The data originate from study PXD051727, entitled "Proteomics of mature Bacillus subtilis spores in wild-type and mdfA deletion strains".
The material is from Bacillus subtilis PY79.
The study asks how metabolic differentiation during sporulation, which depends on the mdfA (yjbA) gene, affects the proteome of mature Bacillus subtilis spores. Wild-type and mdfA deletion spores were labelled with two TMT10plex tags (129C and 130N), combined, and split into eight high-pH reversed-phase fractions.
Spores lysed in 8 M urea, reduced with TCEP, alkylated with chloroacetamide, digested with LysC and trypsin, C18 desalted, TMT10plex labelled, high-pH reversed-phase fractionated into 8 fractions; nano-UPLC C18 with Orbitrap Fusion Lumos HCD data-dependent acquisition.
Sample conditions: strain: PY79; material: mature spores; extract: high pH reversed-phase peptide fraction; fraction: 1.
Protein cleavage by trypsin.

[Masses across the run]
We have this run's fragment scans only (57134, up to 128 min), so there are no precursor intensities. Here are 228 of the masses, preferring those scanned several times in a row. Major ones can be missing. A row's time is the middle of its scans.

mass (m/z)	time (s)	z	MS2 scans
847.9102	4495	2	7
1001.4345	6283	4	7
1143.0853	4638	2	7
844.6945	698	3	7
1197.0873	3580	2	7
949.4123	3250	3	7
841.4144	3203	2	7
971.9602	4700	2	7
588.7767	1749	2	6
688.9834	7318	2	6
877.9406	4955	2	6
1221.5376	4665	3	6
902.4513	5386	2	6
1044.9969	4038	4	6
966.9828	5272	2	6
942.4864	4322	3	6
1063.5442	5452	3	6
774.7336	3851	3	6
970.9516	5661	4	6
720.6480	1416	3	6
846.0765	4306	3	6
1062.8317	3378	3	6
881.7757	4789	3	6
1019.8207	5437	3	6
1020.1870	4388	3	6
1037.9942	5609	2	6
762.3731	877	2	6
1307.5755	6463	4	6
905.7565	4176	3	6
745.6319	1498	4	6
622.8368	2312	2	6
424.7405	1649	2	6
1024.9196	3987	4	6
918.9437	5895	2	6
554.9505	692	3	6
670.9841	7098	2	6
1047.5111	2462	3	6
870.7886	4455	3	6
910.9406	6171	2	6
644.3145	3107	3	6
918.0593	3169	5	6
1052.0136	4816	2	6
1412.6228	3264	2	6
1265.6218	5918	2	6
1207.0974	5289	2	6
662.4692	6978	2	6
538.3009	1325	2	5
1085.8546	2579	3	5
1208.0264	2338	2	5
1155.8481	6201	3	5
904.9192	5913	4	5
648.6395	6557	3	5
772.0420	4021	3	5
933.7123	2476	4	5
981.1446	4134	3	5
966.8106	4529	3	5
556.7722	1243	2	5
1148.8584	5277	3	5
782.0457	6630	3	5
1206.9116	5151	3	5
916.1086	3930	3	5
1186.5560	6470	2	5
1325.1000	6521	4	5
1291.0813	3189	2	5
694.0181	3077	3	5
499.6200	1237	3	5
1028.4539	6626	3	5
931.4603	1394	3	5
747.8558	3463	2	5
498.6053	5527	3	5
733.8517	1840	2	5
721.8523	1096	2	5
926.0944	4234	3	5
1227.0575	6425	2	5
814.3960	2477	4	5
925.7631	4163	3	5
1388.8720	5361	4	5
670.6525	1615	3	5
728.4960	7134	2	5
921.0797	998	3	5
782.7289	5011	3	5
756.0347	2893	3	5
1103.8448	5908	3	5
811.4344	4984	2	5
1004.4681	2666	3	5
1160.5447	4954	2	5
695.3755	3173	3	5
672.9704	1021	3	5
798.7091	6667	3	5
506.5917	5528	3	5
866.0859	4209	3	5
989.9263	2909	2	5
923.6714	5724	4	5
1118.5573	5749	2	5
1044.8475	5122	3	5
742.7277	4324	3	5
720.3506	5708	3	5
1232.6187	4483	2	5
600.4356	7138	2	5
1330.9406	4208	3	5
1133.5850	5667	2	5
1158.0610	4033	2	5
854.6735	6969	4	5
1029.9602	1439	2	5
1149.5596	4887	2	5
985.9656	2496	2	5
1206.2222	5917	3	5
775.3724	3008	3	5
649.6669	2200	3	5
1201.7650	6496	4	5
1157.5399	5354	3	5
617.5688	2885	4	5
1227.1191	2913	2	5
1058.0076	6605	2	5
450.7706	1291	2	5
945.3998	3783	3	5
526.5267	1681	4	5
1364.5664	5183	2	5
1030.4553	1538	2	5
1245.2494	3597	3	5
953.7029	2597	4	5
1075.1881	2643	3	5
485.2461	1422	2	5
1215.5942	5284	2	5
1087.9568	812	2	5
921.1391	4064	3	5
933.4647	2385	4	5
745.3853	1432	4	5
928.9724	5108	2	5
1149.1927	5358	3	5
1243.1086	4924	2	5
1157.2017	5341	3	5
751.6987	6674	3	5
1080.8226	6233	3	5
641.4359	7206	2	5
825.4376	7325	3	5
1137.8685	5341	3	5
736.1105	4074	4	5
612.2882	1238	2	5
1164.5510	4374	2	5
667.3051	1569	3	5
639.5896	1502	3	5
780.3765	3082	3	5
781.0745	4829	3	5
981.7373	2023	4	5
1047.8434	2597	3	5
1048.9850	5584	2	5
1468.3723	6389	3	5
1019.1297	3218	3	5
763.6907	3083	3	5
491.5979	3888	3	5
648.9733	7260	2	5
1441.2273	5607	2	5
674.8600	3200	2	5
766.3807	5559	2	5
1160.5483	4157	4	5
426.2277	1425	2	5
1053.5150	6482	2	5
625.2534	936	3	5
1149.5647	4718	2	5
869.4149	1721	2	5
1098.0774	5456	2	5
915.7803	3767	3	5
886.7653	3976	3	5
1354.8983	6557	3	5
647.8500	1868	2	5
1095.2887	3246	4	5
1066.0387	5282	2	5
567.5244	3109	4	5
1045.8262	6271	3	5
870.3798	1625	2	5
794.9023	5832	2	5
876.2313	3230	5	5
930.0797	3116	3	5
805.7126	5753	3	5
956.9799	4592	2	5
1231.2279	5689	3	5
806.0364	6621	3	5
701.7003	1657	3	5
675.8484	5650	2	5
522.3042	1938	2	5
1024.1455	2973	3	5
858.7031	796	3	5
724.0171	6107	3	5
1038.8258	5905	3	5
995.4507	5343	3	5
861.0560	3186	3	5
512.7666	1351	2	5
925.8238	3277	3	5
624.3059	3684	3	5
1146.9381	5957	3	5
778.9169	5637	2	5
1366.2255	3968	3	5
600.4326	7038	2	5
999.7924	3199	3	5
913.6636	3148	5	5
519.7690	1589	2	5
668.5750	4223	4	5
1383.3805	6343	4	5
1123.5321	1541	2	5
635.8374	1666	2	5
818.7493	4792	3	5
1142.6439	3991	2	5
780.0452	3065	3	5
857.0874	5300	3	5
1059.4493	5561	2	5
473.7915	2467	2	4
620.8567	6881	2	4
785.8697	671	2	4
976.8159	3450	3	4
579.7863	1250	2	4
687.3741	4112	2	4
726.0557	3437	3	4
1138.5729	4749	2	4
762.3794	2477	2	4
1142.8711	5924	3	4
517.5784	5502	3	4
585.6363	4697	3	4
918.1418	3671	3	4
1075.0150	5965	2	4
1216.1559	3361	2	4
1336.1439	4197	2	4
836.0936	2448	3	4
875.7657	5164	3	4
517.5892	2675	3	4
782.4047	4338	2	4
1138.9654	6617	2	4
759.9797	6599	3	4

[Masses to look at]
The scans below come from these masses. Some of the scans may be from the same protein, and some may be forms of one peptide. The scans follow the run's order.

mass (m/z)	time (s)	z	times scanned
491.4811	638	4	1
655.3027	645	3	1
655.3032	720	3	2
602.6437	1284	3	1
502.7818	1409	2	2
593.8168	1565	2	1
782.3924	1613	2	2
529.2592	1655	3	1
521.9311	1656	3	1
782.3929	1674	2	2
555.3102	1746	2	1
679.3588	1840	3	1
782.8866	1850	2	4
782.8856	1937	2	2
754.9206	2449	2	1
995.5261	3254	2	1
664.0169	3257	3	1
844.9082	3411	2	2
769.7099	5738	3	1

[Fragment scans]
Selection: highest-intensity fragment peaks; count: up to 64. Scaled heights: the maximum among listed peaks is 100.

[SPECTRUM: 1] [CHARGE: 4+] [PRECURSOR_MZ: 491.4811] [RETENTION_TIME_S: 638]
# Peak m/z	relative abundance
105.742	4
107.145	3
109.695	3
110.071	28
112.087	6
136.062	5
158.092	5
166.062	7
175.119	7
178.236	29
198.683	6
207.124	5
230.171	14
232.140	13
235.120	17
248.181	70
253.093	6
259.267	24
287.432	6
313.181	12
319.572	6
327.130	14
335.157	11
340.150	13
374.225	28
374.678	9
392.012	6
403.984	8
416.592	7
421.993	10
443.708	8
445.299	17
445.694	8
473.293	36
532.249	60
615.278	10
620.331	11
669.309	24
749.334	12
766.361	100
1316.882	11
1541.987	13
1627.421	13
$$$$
Annotation: {"110.071": "imm. H", "112.087": "imm. R-NH3", "158.092": "y1-NH3", "175.119": "y1", "207.124": "internal-HP-CO", "230.171": "intact tag", "232.140": "y2", "235.120": "internal-HP", "253.093": "internal-DH", "327.130": "internal-PND", "335.157": "y7²⁺", "340.150": "y10³⁺", "374.225": "b2", "374.678": "y8-H2O²⁺", "445.299": "a3", "473.293": "b3", "532.249": "y6", "615.278": "y12²⁺", "620.331": "b4", "669.309": "y7", "749.334": "y8-NH3", "766.361": "y8"}
Proposed peptide: (+229.16)-GSVM(+15.99)NPNDHPHGGGEGR
Confidence: 0.99
Source protein: Large ribosomal subunit protein uL2 (rplB, P42919)

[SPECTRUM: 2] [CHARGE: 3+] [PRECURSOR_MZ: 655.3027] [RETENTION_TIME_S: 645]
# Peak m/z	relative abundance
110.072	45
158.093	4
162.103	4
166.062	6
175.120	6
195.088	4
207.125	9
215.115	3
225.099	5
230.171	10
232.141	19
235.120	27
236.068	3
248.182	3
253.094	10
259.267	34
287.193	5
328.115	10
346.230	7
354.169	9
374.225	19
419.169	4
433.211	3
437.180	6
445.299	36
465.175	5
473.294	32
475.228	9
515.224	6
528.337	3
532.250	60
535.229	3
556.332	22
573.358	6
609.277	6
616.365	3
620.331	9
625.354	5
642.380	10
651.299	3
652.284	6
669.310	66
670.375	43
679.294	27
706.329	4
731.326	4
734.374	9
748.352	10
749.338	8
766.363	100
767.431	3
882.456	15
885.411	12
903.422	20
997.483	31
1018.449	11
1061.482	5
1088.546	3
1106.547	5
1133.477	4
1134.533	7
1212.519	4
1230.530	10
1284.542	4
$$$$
Compared with scan 1, this peptide measures about 0.99 Da heavier. The peaks in common include that scan's b2, b3, b4, y1, y2, y6, y7 and y8.
Annotation: {"110.072": "imm. H", "158.093": "y1-NH3", "175.120": "y1", "195.088": "internal-HG", "207.125": "internal-HP-CO", "215.115": "y2-NH3", "225.099": "internal-DH-CO", "230.171": "intact tag", "232.141": "y2", "235.120": "internal-HP", "253.094": "internal-DH", "287.193": "b1", "328.115": "internal-PN(+0.98)D", "346.230": "a2", "374.225": "b2", "445.299": "a3", "465.175": "internal-PN(+0.98)DH", "473.294": "b3", "475.228": "y5", "515.224": "y6-NH3", "532.250": "y6", "535.229": "internal-PHGGGE", "556.332": "b4-CH4SO", "620.331": "b4", "651.299": "y7-H2O", "652.284": "y7-NH3", "669.310": "y7", "670.375": "b5-CH4SO", "734.374": "b5", "748.352": "y8-H2O", "749.338": "y8-NH3", "766.363": "y8", "767.431": "b6-CH4SO", "882.456": "b7-CH4SO", "885.411": "y9-H2O", "903.422": "y9", "997.483": "b8-CH4SO", "1018.449": "y10", "1061.482": "b8", "1133.477": "y11", "1212.519": "y12-H2O", "1230.530": "y12"}
Proposed peptide: (+229.16)-GSVM(+15.99)NPN(+0.98)DHPHGGGEGR
Confidence: 0.98
Source protein: Large ribosomal subunit protein uL2 (rplB, P42919)

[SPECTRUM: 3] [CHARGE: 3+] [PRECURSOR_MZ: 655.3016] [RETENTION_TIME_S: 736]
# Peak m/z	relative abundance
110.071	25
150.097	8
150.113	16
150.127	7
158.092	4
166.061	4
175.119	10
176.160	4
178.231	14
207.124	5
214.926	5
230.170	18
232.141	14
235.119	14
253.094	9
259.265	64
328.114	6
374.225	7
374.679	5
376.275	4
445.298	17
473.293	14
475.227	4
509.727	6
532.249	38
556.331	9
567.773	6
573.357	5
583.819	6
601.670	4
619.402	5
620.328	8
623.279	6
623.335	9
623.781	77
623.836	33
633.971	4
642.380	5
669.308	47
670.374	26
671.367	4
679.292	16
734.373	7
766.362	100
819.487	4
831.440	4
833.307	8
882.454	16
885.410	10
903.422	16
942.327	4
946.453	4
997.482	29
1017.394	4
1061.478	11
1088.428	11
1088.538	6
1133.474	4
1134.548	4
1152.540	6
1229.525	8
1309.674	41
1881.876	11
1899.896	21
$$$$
The same precursor as scan 2, but 2 min later. The peaks in common include scan 2's y1, y2, y5, y6, y7, y8, y9 and y11.
Annotation: {"110.071": "imm. H", "158.092": "y1-NH3", "175.119": "y1", "230.170": "intact tag", "232.141": "y2", "328.114": "internal-PN(+0.98)D", "374.225": "b2", "374.679": "y8-H2O²⁺", "445.298": "a3", "473.293": "b3", "475.227": "y5", "509.727": "y10²⁺", "532.249": "y6", "556.331": "b4-CH4SO", "620.328": "b4", "633.971": "prec-CH4SO³⁺", "669.308": "y7", "670.374": "b5-CH4SO", "734.373": "b5", "766.362": "y8", "882.454": "b7-CH4SO", "885.410": "y9-H2O", "903.422": "y9", "946.453": "b7", "997.482": "b8-CH4SO", "1061.478": "b8", "1133.474": "y11", "1134.548": "b9-CH4SO"}
Proposed peptide: (+229.16)-GSVM(+15.99)NPN(+0.98)DHPHGGGEGR
Confidence: 0.99
Source protein: Large ribosomal subunit protein uL2 (rplB, P42919)

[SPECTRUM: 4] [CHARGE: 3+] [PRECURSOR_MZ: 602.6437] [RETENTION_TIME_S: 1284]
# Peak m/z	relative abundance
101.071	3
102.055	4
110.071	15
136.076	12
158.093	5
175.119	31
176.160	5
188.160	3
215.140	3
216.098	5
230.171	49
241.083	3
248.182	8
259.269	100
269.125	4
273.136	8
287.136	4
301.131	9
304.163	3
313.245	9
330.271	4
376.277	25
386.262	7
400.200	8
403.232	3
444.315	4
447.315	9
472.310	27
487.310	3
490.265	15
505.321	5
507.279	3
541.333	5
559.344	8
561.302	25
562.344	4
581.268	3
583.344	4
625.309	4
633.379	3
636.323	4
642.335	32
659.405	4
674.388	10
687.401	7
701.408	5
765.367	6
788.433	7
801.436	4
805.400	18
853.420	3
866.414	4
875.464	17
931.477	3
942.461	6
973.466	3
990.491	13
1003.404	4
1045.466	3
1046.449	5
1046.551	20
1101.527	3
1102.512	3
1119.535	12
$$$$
Annotation: {"101.071": "imm. Q", "102.055": "imm. E", "158.093": "y1-NH3", "175.119": "y1", "230.171": "intact tag", "287.136": "y2-NH3", "304.163": "y2", "403.232": "y3", "444.315": "a2", "472.310": "b2", "490.265": "y4", "541.333": "b3-H2O", "559.344": "b3", "561.302": "y5", "659.405": "a4", "674.388": "y6", "687.401": "b4", "788.433": "y7", "875.464": "y8", "931.477": "b6", "973.466": "y9-NH3", "990.491": "y9", "1101.527": "y10-H2O", "1102.512": "y10-NH3", "1119.535": "y10"}
Proposed peptide: NK(+229.16)SQEDSNLASVER
Confidence: 0.99
Source protein: Uncharacterized FAD-linked oxidoreductase YvdP (yvdP, O06997)

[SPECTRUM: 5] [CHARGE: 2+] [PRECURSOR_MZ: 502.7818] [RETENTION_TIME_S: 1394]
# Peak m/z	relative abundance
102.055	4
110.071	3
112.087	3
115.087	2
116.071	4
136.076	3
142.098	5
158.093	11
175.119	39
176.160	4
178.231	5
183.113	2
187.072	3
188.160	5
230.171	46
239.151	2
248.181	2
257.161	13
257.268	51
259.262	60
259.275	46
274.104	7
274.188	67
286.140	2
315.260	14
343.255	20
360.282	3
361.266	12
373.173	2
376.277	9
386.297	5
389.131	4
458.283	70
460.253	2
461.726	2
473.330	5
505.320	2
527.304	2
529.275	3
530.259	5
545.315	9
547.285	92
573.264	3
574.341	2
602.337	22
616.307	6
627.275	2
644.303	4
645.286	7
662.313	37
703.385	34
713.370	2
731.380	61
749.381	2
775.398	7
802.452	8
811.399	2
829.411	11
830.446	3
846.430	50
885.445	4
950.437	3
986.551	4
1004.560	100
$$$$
Annotation: {"102.055": "imm. E", "112.087": "imm. R-NH3", "158.093": "y1-NH3", "175.119": "y1", "187.072": "internal-GE", "230.171": "intact tag", "257.161": "y2-NH3", "274.104": "internal-SGE", "274.188": "y2", "286.140": "internal-GEV", "315.260": "a1", "343.255": "b1", "373.173": "internal-SGEV", "389.131": "internal-N(+0.98)SGE", "458.283": "b2", "460.253": "y4", "527.304": "b3-H2O", "529.275": "y5-H2O", "530.259": "y5-NH3", "545.315": "b3", "547.285": "y5", "574.341": "a4", "602.337": "b4", "644.303": "y6-H2O", "645.286": "y6-NH3", "662.313": "y6", "703.385": "a5", "713.370": "b5-H2O", "731.380": "b5", "802.452": "a6", "830.446": "b6", "1004.560": "prec"}
Proposed peptide: (+229.16)-LN(+0.98)SGEVR
Confidence: 0.99
Source protein: Large ribosomal subunit protein uL2 (rplB, P42919)

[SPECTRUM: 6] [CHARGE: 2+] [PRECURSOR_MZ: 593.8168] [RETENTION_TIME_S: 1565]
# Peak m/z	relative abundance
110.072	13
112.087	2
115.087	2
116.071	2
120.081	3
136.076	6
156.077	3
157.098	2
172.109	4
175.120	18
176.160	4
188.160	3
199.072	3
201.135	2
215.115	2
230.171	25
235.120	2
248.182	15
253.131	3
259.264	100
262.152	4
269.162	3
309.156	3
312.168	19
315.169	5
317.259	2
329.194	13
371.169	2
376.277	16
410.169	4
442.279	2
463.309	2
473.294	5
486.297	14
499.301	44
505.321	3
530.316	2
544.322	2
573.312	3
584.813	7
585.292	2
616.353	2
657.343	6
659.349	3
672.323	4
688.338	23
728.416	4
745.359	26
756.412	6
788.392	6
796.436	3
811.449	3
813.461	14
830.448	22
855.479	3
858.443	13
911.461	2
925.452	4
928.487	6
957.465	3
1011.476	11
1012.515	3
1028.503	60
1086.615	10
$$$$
Annotation: {"112.087": "imm. R-NH3", "175.120": "y1", "215.115": "y2-NH3", "230.171": "intact tag", "312.168": "y3-NH3", "329.194": "y3", "442.279": "y4", "499.301": "y5", "573.312": "b2", "584.813": "prec-H2O²⁺", "688.338": "b3", "745.359": "b4", "830.448": "a5", "858.443": "b5", "1012.515": "b7"}
Proposed peptide: (+229.16)-DK(+100.02)DGIPGR
Confidence: 0.90
Source protein: Large ribosomal subunit protein uL2 (rplB, P42919)

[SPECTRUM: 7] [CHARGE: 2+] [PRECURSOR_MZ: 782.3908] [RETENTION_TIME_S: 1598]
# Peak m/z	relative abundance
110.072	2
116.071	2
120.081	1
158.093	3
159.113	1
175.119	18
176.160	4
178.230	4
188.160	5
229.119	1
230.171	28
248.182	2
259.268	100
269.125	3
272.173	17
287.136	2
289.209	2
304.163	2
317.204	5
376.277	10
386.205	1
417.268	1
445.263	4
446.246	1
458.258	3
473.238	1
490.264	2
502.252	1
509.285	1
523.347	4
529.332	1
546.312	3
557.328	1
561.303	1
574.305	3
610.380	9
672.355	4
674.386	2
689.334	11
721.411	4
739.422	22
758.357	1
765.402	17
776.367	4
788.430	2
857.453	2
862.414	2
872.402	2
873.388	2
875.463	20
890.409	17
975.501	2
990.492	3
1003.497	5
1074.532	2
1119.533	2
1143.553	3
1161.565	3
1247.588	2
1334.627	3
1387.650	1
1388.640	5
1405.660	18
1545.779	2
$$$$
Relative to scan 4, the neutral mass is about 242.14 Da lighter. The peaks in common include scan 4's y2, y4, y5, y6, y7, y8, y9 and y10. Moved by the same mass: that scan's b3 to 317.204 (b1 here), b4 to 445.263 (b2 here), b6 to 689.334 (b4 here).
Annotation: {"158.093": "y1-NH3", "175.119": "y1", "230.171": "intact tag", "287.136": "y2-NH3", "289.209": "a1", "304.163": "y2", "317.204": "b1", "386.205": "y3-NH3", "417.268": "a2", "445.263": "b2", "473.238": "y4-NH3", "490.264": "y4", "546.312": "a3", "561.303": "y5", "574.305": "b3", "674.386": "y6", "689.334": "b4", "758.357": "b5-H2O", "776.367": "b5", "788.430": "y7", "857.453": "y8-H2O", "862.414": "a6", "872.402": "b6-H2O", "873.388": "b6-NH3", "875.463": "y8", "890.409": "b6", "975.501": "a7", "990.492": "y9", "1003.497": "b7", "1074.532": "b8", "1119.533": "y10", "1143.553": "b9-H2O", "1161.565": "b9", "1247.588": "y11"}
Proposed peptide: (+229.16)-SQEDSNLASVER
Confidence: 0.99
Source protein: Uncharacterized FAD-linked oxidoreductase YvdP (yvdP, O06997)

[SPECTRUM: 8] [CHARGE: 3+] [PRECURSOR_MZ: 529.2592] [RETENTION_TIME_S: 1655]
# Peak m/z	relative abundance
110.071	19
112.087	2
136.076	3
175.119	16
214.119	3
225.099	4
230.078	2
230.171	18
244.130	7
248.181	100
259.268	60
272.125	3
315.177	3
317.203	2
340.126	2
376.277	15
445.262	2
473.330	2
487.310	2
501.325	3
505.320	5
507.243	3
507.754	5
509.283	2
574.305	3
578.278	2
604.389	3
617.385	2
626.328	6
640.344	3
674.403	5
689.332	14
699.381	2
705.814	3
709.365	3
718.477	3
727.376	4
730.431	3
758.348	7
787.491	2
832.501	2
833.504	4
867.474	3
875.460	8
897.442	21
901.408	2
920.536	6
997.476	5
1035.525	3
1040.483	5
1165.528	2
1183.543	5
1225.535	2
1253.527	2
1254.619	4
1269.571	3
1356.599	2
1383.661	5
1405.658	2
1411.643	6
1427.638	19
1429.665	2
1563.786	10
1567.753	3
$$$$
Annotation: {"112.087": "imm. R-NH3", "175.119": "y1", "230.171": "intact tag", "317.203": "b1", "445.262": "b2", "574.305": "b3", "875.460": "y8", "1165.528": "b9-H2O", "1183.543": "b9", "1269.571": "y11", "1383.661": "a11", "1411.643": "b11"}
Proposed peptide: (+229.16)-SQEDSNLASVER, carrying a sodium ion in place of a proton (+21.982 Da) at an undetermined site
Confidence: 0.40
Source protein: Uncharacterized FAD-linked oxidoreductase YvdP (yvdP, O06997), if the peptide is right

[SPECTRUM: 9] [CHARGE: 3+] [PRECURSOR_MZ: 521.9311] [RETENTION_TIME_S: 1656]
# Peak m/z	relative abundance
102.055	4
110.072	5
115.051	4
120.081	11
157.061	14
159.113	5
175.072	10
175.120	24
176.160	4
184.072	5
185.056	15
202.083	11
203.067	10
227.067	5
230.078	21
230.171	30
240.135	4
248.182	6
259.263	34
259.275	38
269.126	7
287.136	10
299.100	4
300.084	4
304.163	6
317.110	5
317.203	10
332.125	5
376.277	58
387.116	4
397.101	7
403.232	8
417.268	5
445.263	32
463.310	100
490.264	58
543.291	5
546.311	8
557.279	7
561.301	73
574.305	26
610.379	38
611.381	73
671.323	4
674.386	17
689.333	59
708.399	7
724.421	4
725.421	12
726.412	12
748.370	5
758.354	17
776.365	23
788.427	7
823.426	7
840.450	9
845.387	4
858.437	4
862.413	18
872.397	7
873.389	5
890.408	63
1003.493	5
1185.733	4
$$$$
The same neutral mass as scan 7, at another charge. The peaks in common include scan 7's b6, b7, y1, y2, y4, y5, y6 and y7.
Annotation: {"102.055": "imm. E", "175.072": "internal-DS-CO", "175.120": "y1", "184.072": "internal-SN-H2O", "185.056": "internal-DS-H2O", "202.083": "internal-SN", "203.067": "internal-DS", "230.171": "intact tag", "287.136": "y2-NH3", "299.100": "internal-DSN-H2O", "304.163": "y2", "317.110": "internal-DSN", "317.203": "b1", "403.232": "y3", "417.268": "a2", "445.263": "b2", "490.264": "y4", "543.291": "y5-H2O", "546.311": "a3", "557.279": "b3-NH3", "561.301": "y5", "574.305": "b3", "671.323": "b4-H2O", "674.386": "y6", "689.333": "b4", "748.370": "a5", "758.354": "b5-H2O", "776.365": "b5", "788.427": "y7", "858.437": "y8-NH3", "862.413": "a6", "872.397": "b6-H2O", "873.389": "b6-NH3", "890.408": "b6", "1003.493": "b7"}
Proposed peptide: (+229.16)-SQEDSNLASVER
Confidence: 0.99
Source protein: Uncharacterized FAD-linked oxidoreductase YvdP (yvdP, O06997)

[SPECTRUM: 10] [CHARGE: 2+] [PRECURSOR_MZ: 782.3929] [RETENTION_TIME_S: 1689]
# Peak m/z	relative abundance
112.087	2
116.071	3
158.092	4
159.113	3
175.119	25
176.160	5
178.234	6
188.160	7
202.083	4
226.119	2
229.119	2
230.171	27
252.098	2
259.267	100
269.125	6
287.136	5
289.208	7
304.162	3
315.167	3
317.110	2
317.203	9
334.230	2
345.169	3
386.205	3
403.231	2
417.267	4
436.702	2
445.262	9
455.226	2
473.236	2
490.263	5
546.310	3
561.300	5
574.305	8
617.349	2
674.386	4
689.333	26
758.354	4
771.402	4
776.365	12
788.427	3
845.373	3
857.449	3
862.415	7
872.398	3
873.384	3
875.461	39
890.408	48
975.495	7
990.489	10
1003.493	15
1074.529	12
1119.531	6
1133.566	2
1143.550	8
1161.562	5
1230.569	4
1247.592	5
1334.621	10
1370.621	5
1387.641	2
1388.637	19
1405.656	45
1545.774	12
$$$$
Same neutral mass as scan 9, in a different charge state. The peaks in common include scan 9's b7, y1, y2, y3, y4, y5, y6 and y7.
Annotation: {"112.087": "imm. R-NH3", "158.092": "y1-NH3", "175.119": "y1", "202.083": "internal-SN", "229.119": "internal-VE", "230.171": "intact tag", "287.136": "y2-NH3", "289.208": "a1", "304.162": "y2", "315.167": "internal-SNL", "317.110": "internal-DSN", "317.203": "b1", "386.205": "y3-NH3", "403.231": "y3", "417.267": "a2", "445.262": "b2", "473.236": "y4-NH3", "490.263": "y4", "546.310": "a3", "561.300": "y5", "574.305": "b3", "674.386": "y6", "689.333": "b4", "758.354": "b5-H2O", "771.402": "y7-NH3", "776.365": "b5", "788.427": "y7", "857.449": "y8-H2O", "862.415": "a6", "872.398": "b6-H2O", "873.384": "b6-NH3", "875.461": "y8", "890.408": "b6", "975.495": "a7", "990.489": "y9", "1003.493": "b7", "1074.529": "b8", "1119.531": "y10", "1133.566": "a9", "1143.550": "b9-H2O", "1161.562": "b9", "1230.569": "y11-NH3", "1247.592": "y11"}
Proposed peptide: (+229.16)-SQEDSNLASVER
Confidence: 0.99
Source protein: Uncharacterized FAD-linked oxidoreductase YvdP (yvdP, O06997)

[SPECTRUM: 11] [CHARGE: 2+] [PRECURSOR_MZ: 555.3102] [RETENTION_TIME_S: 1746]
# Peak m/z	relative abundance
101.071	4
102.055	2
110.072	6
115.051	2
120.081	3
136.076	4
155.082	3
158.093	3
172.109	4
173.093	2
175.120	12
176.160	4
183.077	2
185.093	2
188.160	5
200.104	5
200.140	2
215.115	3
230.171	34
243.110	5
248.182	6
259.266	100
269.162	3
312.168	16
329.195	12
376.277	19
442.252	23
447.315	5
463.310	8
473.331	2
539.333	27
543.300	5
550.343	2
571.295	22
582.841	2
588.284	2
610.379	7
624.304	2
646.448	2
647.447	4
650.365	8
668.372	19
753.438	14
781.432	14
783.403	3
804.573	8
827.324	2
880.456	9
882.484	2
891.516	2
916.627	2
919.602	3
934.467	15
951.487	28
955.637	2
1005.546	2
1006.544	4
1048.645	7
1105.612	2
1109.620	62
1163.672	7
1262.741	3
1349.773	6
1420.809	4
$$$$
Annotation: {"102.055": "imm. E", "158.093": "y1-NH3", "175.120": "y1", "215.115": "y2-NH3", "230.171": "intact tag", "312.168": "y3-NH3", "329.195": "y3", "442.252": "b2", "539.333": "y5", "543.300": "a3", "571.295": "b3", "650.365": "y6-H2O", "668.372": "y6", "753.438": "a5", "781.432": "b5", "783.403": "y7", "1109.620": "prec"}
Proposed peptide: (+229.16)-PDEPIPGR
Confidence: 0.99
Source protein: Uncharacterized FAD-linked oxidoreductase YvdP (yvdP, O06997)

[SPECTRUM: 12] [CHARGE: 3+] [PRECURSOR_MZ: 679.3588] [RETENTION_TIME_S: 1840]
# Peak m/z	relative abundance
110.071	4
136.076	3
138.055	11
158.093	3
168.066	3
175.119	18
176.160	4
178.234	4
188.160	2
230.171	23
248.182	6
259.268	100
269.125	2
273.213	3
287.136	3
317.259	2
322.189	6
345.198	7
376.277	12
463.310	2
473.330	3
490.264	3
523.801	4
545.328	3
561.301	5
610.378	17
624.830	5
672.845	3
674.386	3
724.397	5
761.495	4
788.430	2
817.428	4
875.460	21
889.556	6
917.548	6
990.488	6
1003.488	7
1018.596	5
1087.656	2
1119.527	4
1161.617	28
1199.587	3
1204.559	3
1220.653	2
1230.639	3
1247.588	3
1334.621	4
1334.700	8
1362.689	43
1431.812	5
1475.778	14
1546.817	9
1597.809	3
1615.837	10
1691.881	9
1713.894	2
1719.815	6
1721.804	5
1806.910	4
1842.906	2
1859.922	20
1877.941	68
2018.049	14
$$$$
Compared with scan 4, this peptide measures about 230.15 Da heavier. The peaks in common include scan 4's y1, y4, y5, y6, y7, y8, y9 and y10. Moved by the same mass: that scan's b4 to 917.548, b6 to 1161.617.
Annotation: {"158.093": "y1-NH3", "175.119": "y1", "230.171": "intact tag", "287.136": "y2-NH3", "345.198": "b1", "490.264": "y4", "523.801": "b5²⁺", "561.301": "y5", "624.830": "b7²⁺", "672.845": "b8-H2O²⁺", "674.386": "y6", "761.495": "a3", "788.430": "y7", "817.428": "b11²⁺", "875.460": "y8", "889.556": "a4", "917.548": "b4", "990.488": "y9", "1119.527": "y10", "1161.617": "b6", "1230.639": "b7-H2O", "1247.588": "y11", "1334.621": "y12", "1334.700": "a8", "1362.689": "b8", "1475.778": "b9", "1546.817": "b10", "1615.837": "b11-H2O", "1691.881": "y13"}
Proposed peptide: (+229.16)-N(+0.98)K(+229.16)SQEDSNLASVER
Confidence: 0.99
Source protein: Uncharacterized FAD-linked oxidoreductase YvdP (yvdP, O06997)

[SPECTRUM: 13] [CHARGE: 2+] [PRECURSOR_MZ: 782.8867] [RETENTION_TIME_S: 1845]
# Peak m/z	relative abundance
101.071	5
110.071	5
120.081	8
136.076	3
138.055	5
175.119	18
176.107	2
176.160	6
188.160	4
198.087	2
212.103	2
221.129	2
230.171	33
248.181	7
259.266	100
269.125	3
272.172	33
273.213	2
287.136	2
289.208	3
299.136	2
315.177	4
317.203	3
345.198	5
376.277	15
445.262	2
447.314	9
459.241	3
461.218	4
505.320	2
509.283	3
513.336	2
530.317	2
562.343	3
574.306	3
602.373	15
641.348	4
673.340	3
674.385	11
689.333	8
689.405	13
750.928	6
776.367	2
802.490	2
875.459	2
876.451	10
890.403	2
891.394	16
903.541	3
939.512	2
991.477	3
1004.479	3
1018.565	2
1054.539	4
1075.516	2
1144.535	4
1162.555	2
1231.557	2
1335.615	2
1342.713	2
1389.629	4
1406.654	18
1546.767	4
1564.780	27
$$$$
Relative to scan 9, this peptide measures about 0.99 Da heavier. Recurring here: that scan's b1, b2, b3, b4, b5, y1 and y6. Shifted by that mass: that scan's b6 to 891.394, b7 to 1004.479.
Annotation: {"101.071": "imm. Q", "175.119": "y1", "230.171": "intact tag", "287.136": "y2-NH3", "289.208": "a1", "317.203": "b1", "445.262": "b2", "574.306": "b3", "674.385": "y6", "689.333": "b4", "776.367": "b5", "876.451": "y8", "891.394": "b6", "991.477": "y9", "1004.479": "b7", "1075.516": "b8", "1144.535": "b9-H2O", "1162.555": "b9", "1231.557": "y11-NH3", "1564.780": "prec"}
Proposed peptide: (+229.16)-SQEDSN(+0.98)LASVER
Confidence: 0.99
Source protein: Uncharacterized FAD-linked oxidoreductase YvdP (yvdP, O06997)

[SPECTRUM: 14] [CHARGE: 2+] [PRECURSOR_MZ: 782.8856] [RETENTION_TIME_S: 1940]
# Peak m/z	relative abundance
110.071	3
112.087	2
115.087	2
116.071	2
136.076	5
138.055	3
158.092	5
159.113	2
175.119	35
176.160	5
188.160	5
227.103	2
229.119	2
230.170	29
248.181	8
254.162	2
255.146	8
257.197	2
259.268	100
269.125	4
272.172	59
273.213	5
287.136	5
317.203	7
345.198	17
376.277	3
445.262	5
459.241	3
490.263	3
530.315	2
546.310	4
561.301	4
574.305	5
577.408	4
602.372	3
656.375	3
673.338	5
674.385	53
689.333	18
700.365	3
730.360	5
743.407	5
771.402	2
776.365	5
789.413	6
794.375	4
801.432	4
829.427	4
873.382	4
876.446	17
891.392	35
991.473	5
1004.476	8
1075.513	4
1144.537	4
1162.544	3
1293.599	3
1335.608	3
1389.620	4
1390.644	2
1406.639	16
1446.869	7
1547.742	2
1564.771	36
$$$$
Same precursor as scan 13, but 2 min later. Recurring here: scan 13's b6, b7, b8, b9, y1, y6, y8 and y9.
Annotation: {"112.087": "imm. R-NH3", "158.092": "y1-NH3", "175.119": "y1", "230.170": "intact tag", "287.136": "y2-NH3", "317.203": "b1", "445.262": "b2", "490.263": "y4", "546.310": "a3", "561.301": "y5", "574.305": "b3", "656.375": "y6-H2O", "674.385": "y6", "689.333": "b4", "771.402": "y7-H2O", "776.365": "b5", "789.413": "y7", "873.382": "b6-H2O", "876.446": "y8", "891.392": "b6", "991.473": "y9", "1004.476": "b7", "1075.513": "b8", "1144.537": "b9-H2O", "1162.544": "b9", "1564.771": "prec"}
Proposed peptide: (+229.16)-SQEDSN(+0.98)LASVER
Confidence: 0.99
Source protein: Uncharacterized FAD-linked oxidoreductase YvdP (yvdP, O06997)

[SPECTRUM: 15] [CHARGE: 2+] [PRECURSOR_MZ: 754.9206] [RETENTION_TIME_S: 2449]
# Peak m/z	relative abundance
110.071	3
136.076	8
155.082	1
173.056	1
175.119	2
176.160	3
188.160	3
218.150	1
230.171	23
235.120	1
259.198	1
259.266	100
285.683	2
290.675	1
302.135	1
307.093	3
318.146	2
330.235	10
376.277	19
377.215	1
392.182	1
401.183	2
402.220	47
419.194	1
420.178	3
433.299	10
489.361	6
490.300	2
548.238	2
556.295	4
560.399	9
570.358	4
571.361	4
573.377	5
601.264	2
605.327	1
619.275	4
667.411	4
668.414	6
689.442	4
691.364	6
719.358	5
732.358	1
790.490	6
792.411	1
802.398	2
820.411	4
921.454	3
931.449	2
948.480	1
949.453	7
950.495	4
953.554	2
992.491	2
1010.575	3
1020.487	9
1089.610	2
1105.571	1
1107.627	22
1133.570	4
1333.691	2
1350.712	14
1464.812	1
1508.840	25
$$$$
Annotation: {"136.076": "imm. Y", "230.171": "intact tag", "259.198": "a1", "302.135": "internal-TEA", "318.146": "internal-PGY", "376.277": "y1", "402.220": "b2", "419.194": "internal-PGYT", "489.361": "y2", "548.238": "internal-PGYTE", "556.295": "b4", "560.399": "y3", "619.275": "internal-PGYTEA", "689.442": "y4", "691.364": "a5", "719.358": "b5", "790.490": "y5", "792.411": "a6", "802.398": "b6-H2O", "820.411": "b6", "921.454": "a7", "949.453": "b7", "953.554": "y6", "992.491": "a8", "1010.575": "y7", "1020.487": "b8", "1089.610": "y8-H2O", "1105.571": "a9", "1107.627": "y8", "1133.570": "b9", "1508.840": "prec"}
Proposed peptide: (+229.16)-GDPGYTEAIK(+229.16)
Confidence: 0.99
Source protein: Uncharacterized FAD-linked oxidoreductase YvdP (yvdP, O06997)

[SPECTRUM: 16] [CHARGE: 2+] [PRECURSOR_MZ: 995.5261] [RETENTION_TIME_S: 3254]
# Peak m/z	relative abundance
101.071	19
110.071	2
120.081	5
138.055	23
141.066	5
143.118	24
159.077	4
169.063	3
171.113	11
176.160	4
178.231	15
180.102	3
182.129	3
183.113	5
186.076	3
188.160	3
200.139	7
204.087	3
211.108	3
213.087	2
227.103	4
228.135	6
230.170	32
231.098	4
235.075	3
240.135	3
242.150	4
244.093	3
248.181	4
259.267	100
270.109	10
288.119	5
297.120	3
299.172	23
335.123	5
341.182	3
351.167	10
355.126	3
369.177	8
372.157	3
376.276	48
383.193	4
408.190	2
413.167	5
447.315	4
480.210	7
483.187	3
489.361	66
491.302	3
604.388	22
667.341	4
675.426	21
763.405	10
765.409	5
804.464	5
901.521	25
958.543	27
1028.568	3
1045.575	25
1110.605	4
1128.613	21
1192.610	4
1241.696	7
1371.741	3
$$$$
Annotation: {"101.071": "imm. Q", "141.066": "internal-GT-H2O", "143.118": "a2", "159.077": "internal-GT", "171.113": "b2", "200.139": "internal-QV-CO", "213.087": "internal-TE-H2O", "227.103": "internal-PE", "228.135": "internal-QV", "230.170": "intact tag", "231.098": "internal-TE", "235.075": "internal-M(+15.99)S", "242.150": "internal-IQ", "270.109": "internal-GTE-H2O", "288.119": "internal-GTE", "299.172": "b3", "376.276": "y1", "413.167": "internal-PEAD", "489.361": "y2", "604.388": "y3", "667.341": "b7-H2O", "675.426": "y4", "804.464": "y5", "901.521": "y6", "958.543": "y7", "1045.575": "y8", "1128.613": "y9-CH4SO", "1192.610": "y9", "1241.696": "y10-CH4SO"}
Proposed peptide: GIQVGTEIM(+15.99)SGPEADIK(+229.16)
Confidence: 0.99
Source protein: Large ribosomal subunit protein uL2 (rplB, P42919)

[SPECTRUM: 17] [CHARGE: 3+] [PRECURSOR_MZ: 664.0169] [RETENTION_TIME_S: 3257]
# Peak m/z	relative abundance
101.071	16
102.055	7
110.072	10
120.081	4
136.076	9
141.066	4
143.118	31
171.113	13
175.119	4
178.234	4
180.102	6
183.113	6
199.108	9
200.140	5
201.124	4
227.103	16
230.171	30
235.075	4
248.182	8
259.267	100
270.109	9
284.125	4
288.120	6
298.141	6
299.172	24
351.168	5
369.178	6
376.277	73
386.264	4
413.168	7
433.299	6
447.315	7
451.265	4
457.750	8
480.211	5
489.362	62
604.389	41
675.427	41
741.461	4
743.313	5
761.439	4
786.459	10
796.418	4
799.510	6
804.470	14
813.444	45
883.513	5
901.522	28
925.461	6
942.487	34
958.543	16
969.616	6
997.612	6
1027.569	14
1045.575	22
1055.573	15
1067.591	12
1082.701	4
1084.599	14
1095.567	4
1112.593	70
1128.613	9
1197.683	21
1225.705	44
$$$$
Same neutral mass as scan 16, in a different charge state and at about the same time. Shared peaks include scan 16's y1, y2, y3, y4, y5, y6, y7 and y8.
Annotation: {"101.071": "imm. Q", "102.055": "imm. E", "143.118": "a2", "171.113": "b2", "230.171": "intact tag", "270.109": "internal-GTE-H2O", "284.125": "internal-GPE", "288.120": "internal-GTE", "298.141": "internal-PEA", "299.172": "b3", "376.277": "y1", "413.168": "internal-PEAD", "451.265": "y6²⁺", "489.362": "y2", "604.389": "y3", "675.427": "y4", "786.459": "y5-H2O", "804.470": "y5", "883.513": "y6-H2O", "901.522": "y6", "958.543": "y7", "1027.569": "y8-H2O", "1045.575": "y8", "1128.613": "y9-CH4SO"}
Proposed peptide: GIQVGTEIM(+15.99)SGPEADIK(+229.16)
Confidence: 0.99
Source protein: Large ribosomal subunit protein uL2 (rplB, P42919)

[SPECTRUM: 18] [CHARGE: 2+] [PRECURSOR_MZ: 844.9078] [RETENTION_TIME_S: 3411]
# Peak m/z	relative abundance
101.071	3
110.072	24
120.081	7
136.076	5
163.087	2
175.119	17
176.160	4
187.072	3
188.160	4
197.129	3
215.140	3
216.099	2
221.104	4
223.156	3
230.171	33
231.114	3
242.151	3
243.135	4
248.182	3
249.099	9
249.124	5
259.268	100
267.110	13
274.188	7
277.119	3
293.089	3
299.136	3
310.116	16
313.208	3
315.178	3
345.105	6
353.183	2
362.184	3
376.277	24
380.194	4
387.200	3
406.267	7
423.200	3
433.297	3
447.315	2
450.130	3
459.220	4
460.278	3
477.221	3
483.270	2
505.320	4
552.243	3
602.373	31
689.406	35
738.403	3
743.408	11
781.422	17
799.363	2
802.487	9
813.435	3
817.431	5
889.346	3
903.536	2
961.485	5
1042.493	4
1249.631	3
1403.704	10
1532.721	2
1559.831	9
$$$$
Annotation: none
Proposed peptide: unassigned

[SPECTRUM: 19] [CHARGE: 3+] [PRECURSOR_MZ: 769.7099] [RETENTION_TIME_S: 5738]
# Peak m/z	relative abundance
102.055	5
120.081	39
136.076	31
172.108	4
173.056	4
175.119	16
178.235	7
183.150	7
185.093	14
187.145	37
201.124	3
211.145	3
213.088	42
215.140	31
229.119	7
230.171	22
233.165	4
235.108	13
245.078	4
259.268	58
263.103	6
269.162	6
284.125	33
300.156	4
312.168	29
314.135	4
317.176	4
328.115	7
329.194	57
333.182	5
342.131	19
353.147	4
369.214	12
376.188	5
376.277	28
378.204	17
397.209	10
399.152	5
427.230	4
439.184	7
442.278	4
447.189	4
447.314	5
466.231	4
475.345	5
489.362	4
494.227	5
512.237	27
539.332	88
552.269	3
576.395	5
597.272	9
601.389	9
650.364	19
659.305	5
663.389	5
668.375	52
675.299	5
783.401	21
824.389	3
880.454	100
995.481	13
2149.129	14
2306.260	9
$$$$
Against scan 11, this peptide measures about 1197.50 Da heavier. Shared peaks include that scan's y1, y3, y5, y6 and y7.
Annotation: {"102.055": "imm. E", "120.081": "imm. F", "136.076": "imm. Y", "175.119": "y1", "183.150": "internal-PI-CO", "185.093": "internal-PD-CO", "187.145": "a2", "201.124": "internal-ID-CO", "211.145": "internal-PI", "213.088": "internal-PD", "215.140": "b2", "229.119": "internal-ID", "235.108": "internal-DF-CO", "245.078": "internal-DE", "263.103": "internal-DF", "284.125": "internal-PDA", "300.156": "internal-DAI", "312.168": "y3-NH3", "328.115": "internal-DPD", "329.194": "y3", "342.131": "internal-PDE", "376.188": "internal-IDF", "378.204": "b3", "397.209": "internal-PDAI", "439.184": "internal-PDEP", "442.278": "y4", "447.189": "internal-YPDA", "512.237": "internal-PDAID", "539.332": "y5", "552.269": "internal-PDEPI", "650.364": "y6-H2O", "659.305": "internal-PDAIDF", "668.375": "y6", "783.401": "y7", "824.389": "b7", "880.454": "y8", "995.481": "y9"}
Proposed peptide: TLYYPDAIDFLDPDEPIPGR
Confidence: 0.99
Source protein: Uncharacterized FAD-linked oxidoreductase YvdP (yvdP, O06997)

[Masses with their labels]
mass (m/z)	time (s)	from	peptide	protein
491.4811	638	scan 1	(+229.16)-GSVM(+15.99)NPNDHPHGGGEGR	rplB
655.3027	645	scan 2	(+229.16)-GSVM(+15.99)NPN(+0.98)DHPHGGGEGR	rplB
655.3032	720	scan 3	(+229.16)-GSVM(+15.99)NPN(+0.98)DHPHGGGEGR	rplB
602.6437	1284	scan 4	NK(+229.16)SQEDSNLASVER	yvdP
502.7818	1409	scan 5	(+229.16)-LN(+0.98)SGEVR	rplB
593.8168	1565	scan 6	(+229.16)-DK(+100.02)DGIPGR	rplB
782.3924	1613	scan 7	(+229.16)-SQEDSNLASVER	yvdP
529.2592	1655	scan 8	(+229.16)-SQEDSNLASVER plus a sodium ion in place of a proton (+21.982 Da), site not determined (only a guess)	yvdP, if the peptide is right
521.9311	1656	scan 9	(+229.16)-SQEDSNLASVER	yvdP
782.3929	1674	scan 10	(+229.16)-SQEDSNLASVER	yvdP
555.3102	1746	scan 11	(+229.16)-PDEPIPGR	yvdP
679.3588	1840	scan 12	(+229.16)-N(+0.98)K(+229.16)SQEDSNLASVER	yvdP
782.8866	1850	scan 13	(+229.16)-SQEDSN(+0.98)LASVER	yvdP
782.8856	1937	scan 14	(+229.16)-SQEDSN(+0.98)LASVER	yvdP
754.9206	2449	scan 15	(+229.16)-GDPGYTEAIK(+229.16)	yvdP
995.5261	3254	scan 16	GIQVGTEIM(+15.99)SGPEADIK(+229.16)	rplB
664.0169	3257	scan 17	GIQVGTEIM(+15.99)SGPEADIK(+229.16)	rplB
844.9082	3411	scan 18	unassigned	-
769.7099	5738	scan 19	TLYYPDAIDFLDPDEPIPGR	yvdP

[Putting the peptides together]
- Scans 1, 2, 3, 5, 6, 16 and 17: 4 peptides of Large ribosomal subunit protein uL2 (rplB, P42919). These scans cover residues 70-77, 109-125, 176-182 and 222-238 of its 277 residues.
- Scans 4, 7, 9, 10, 11, 12, 13, 14, 15 and 19: 5 peptides of Uncharacterized FAD-linked oxidoreductase YvdP (yvdP, O06997). These scans cover residues 14-23, 282-301 and 375-388 of its 447 residues. Scan 8 may belong here too.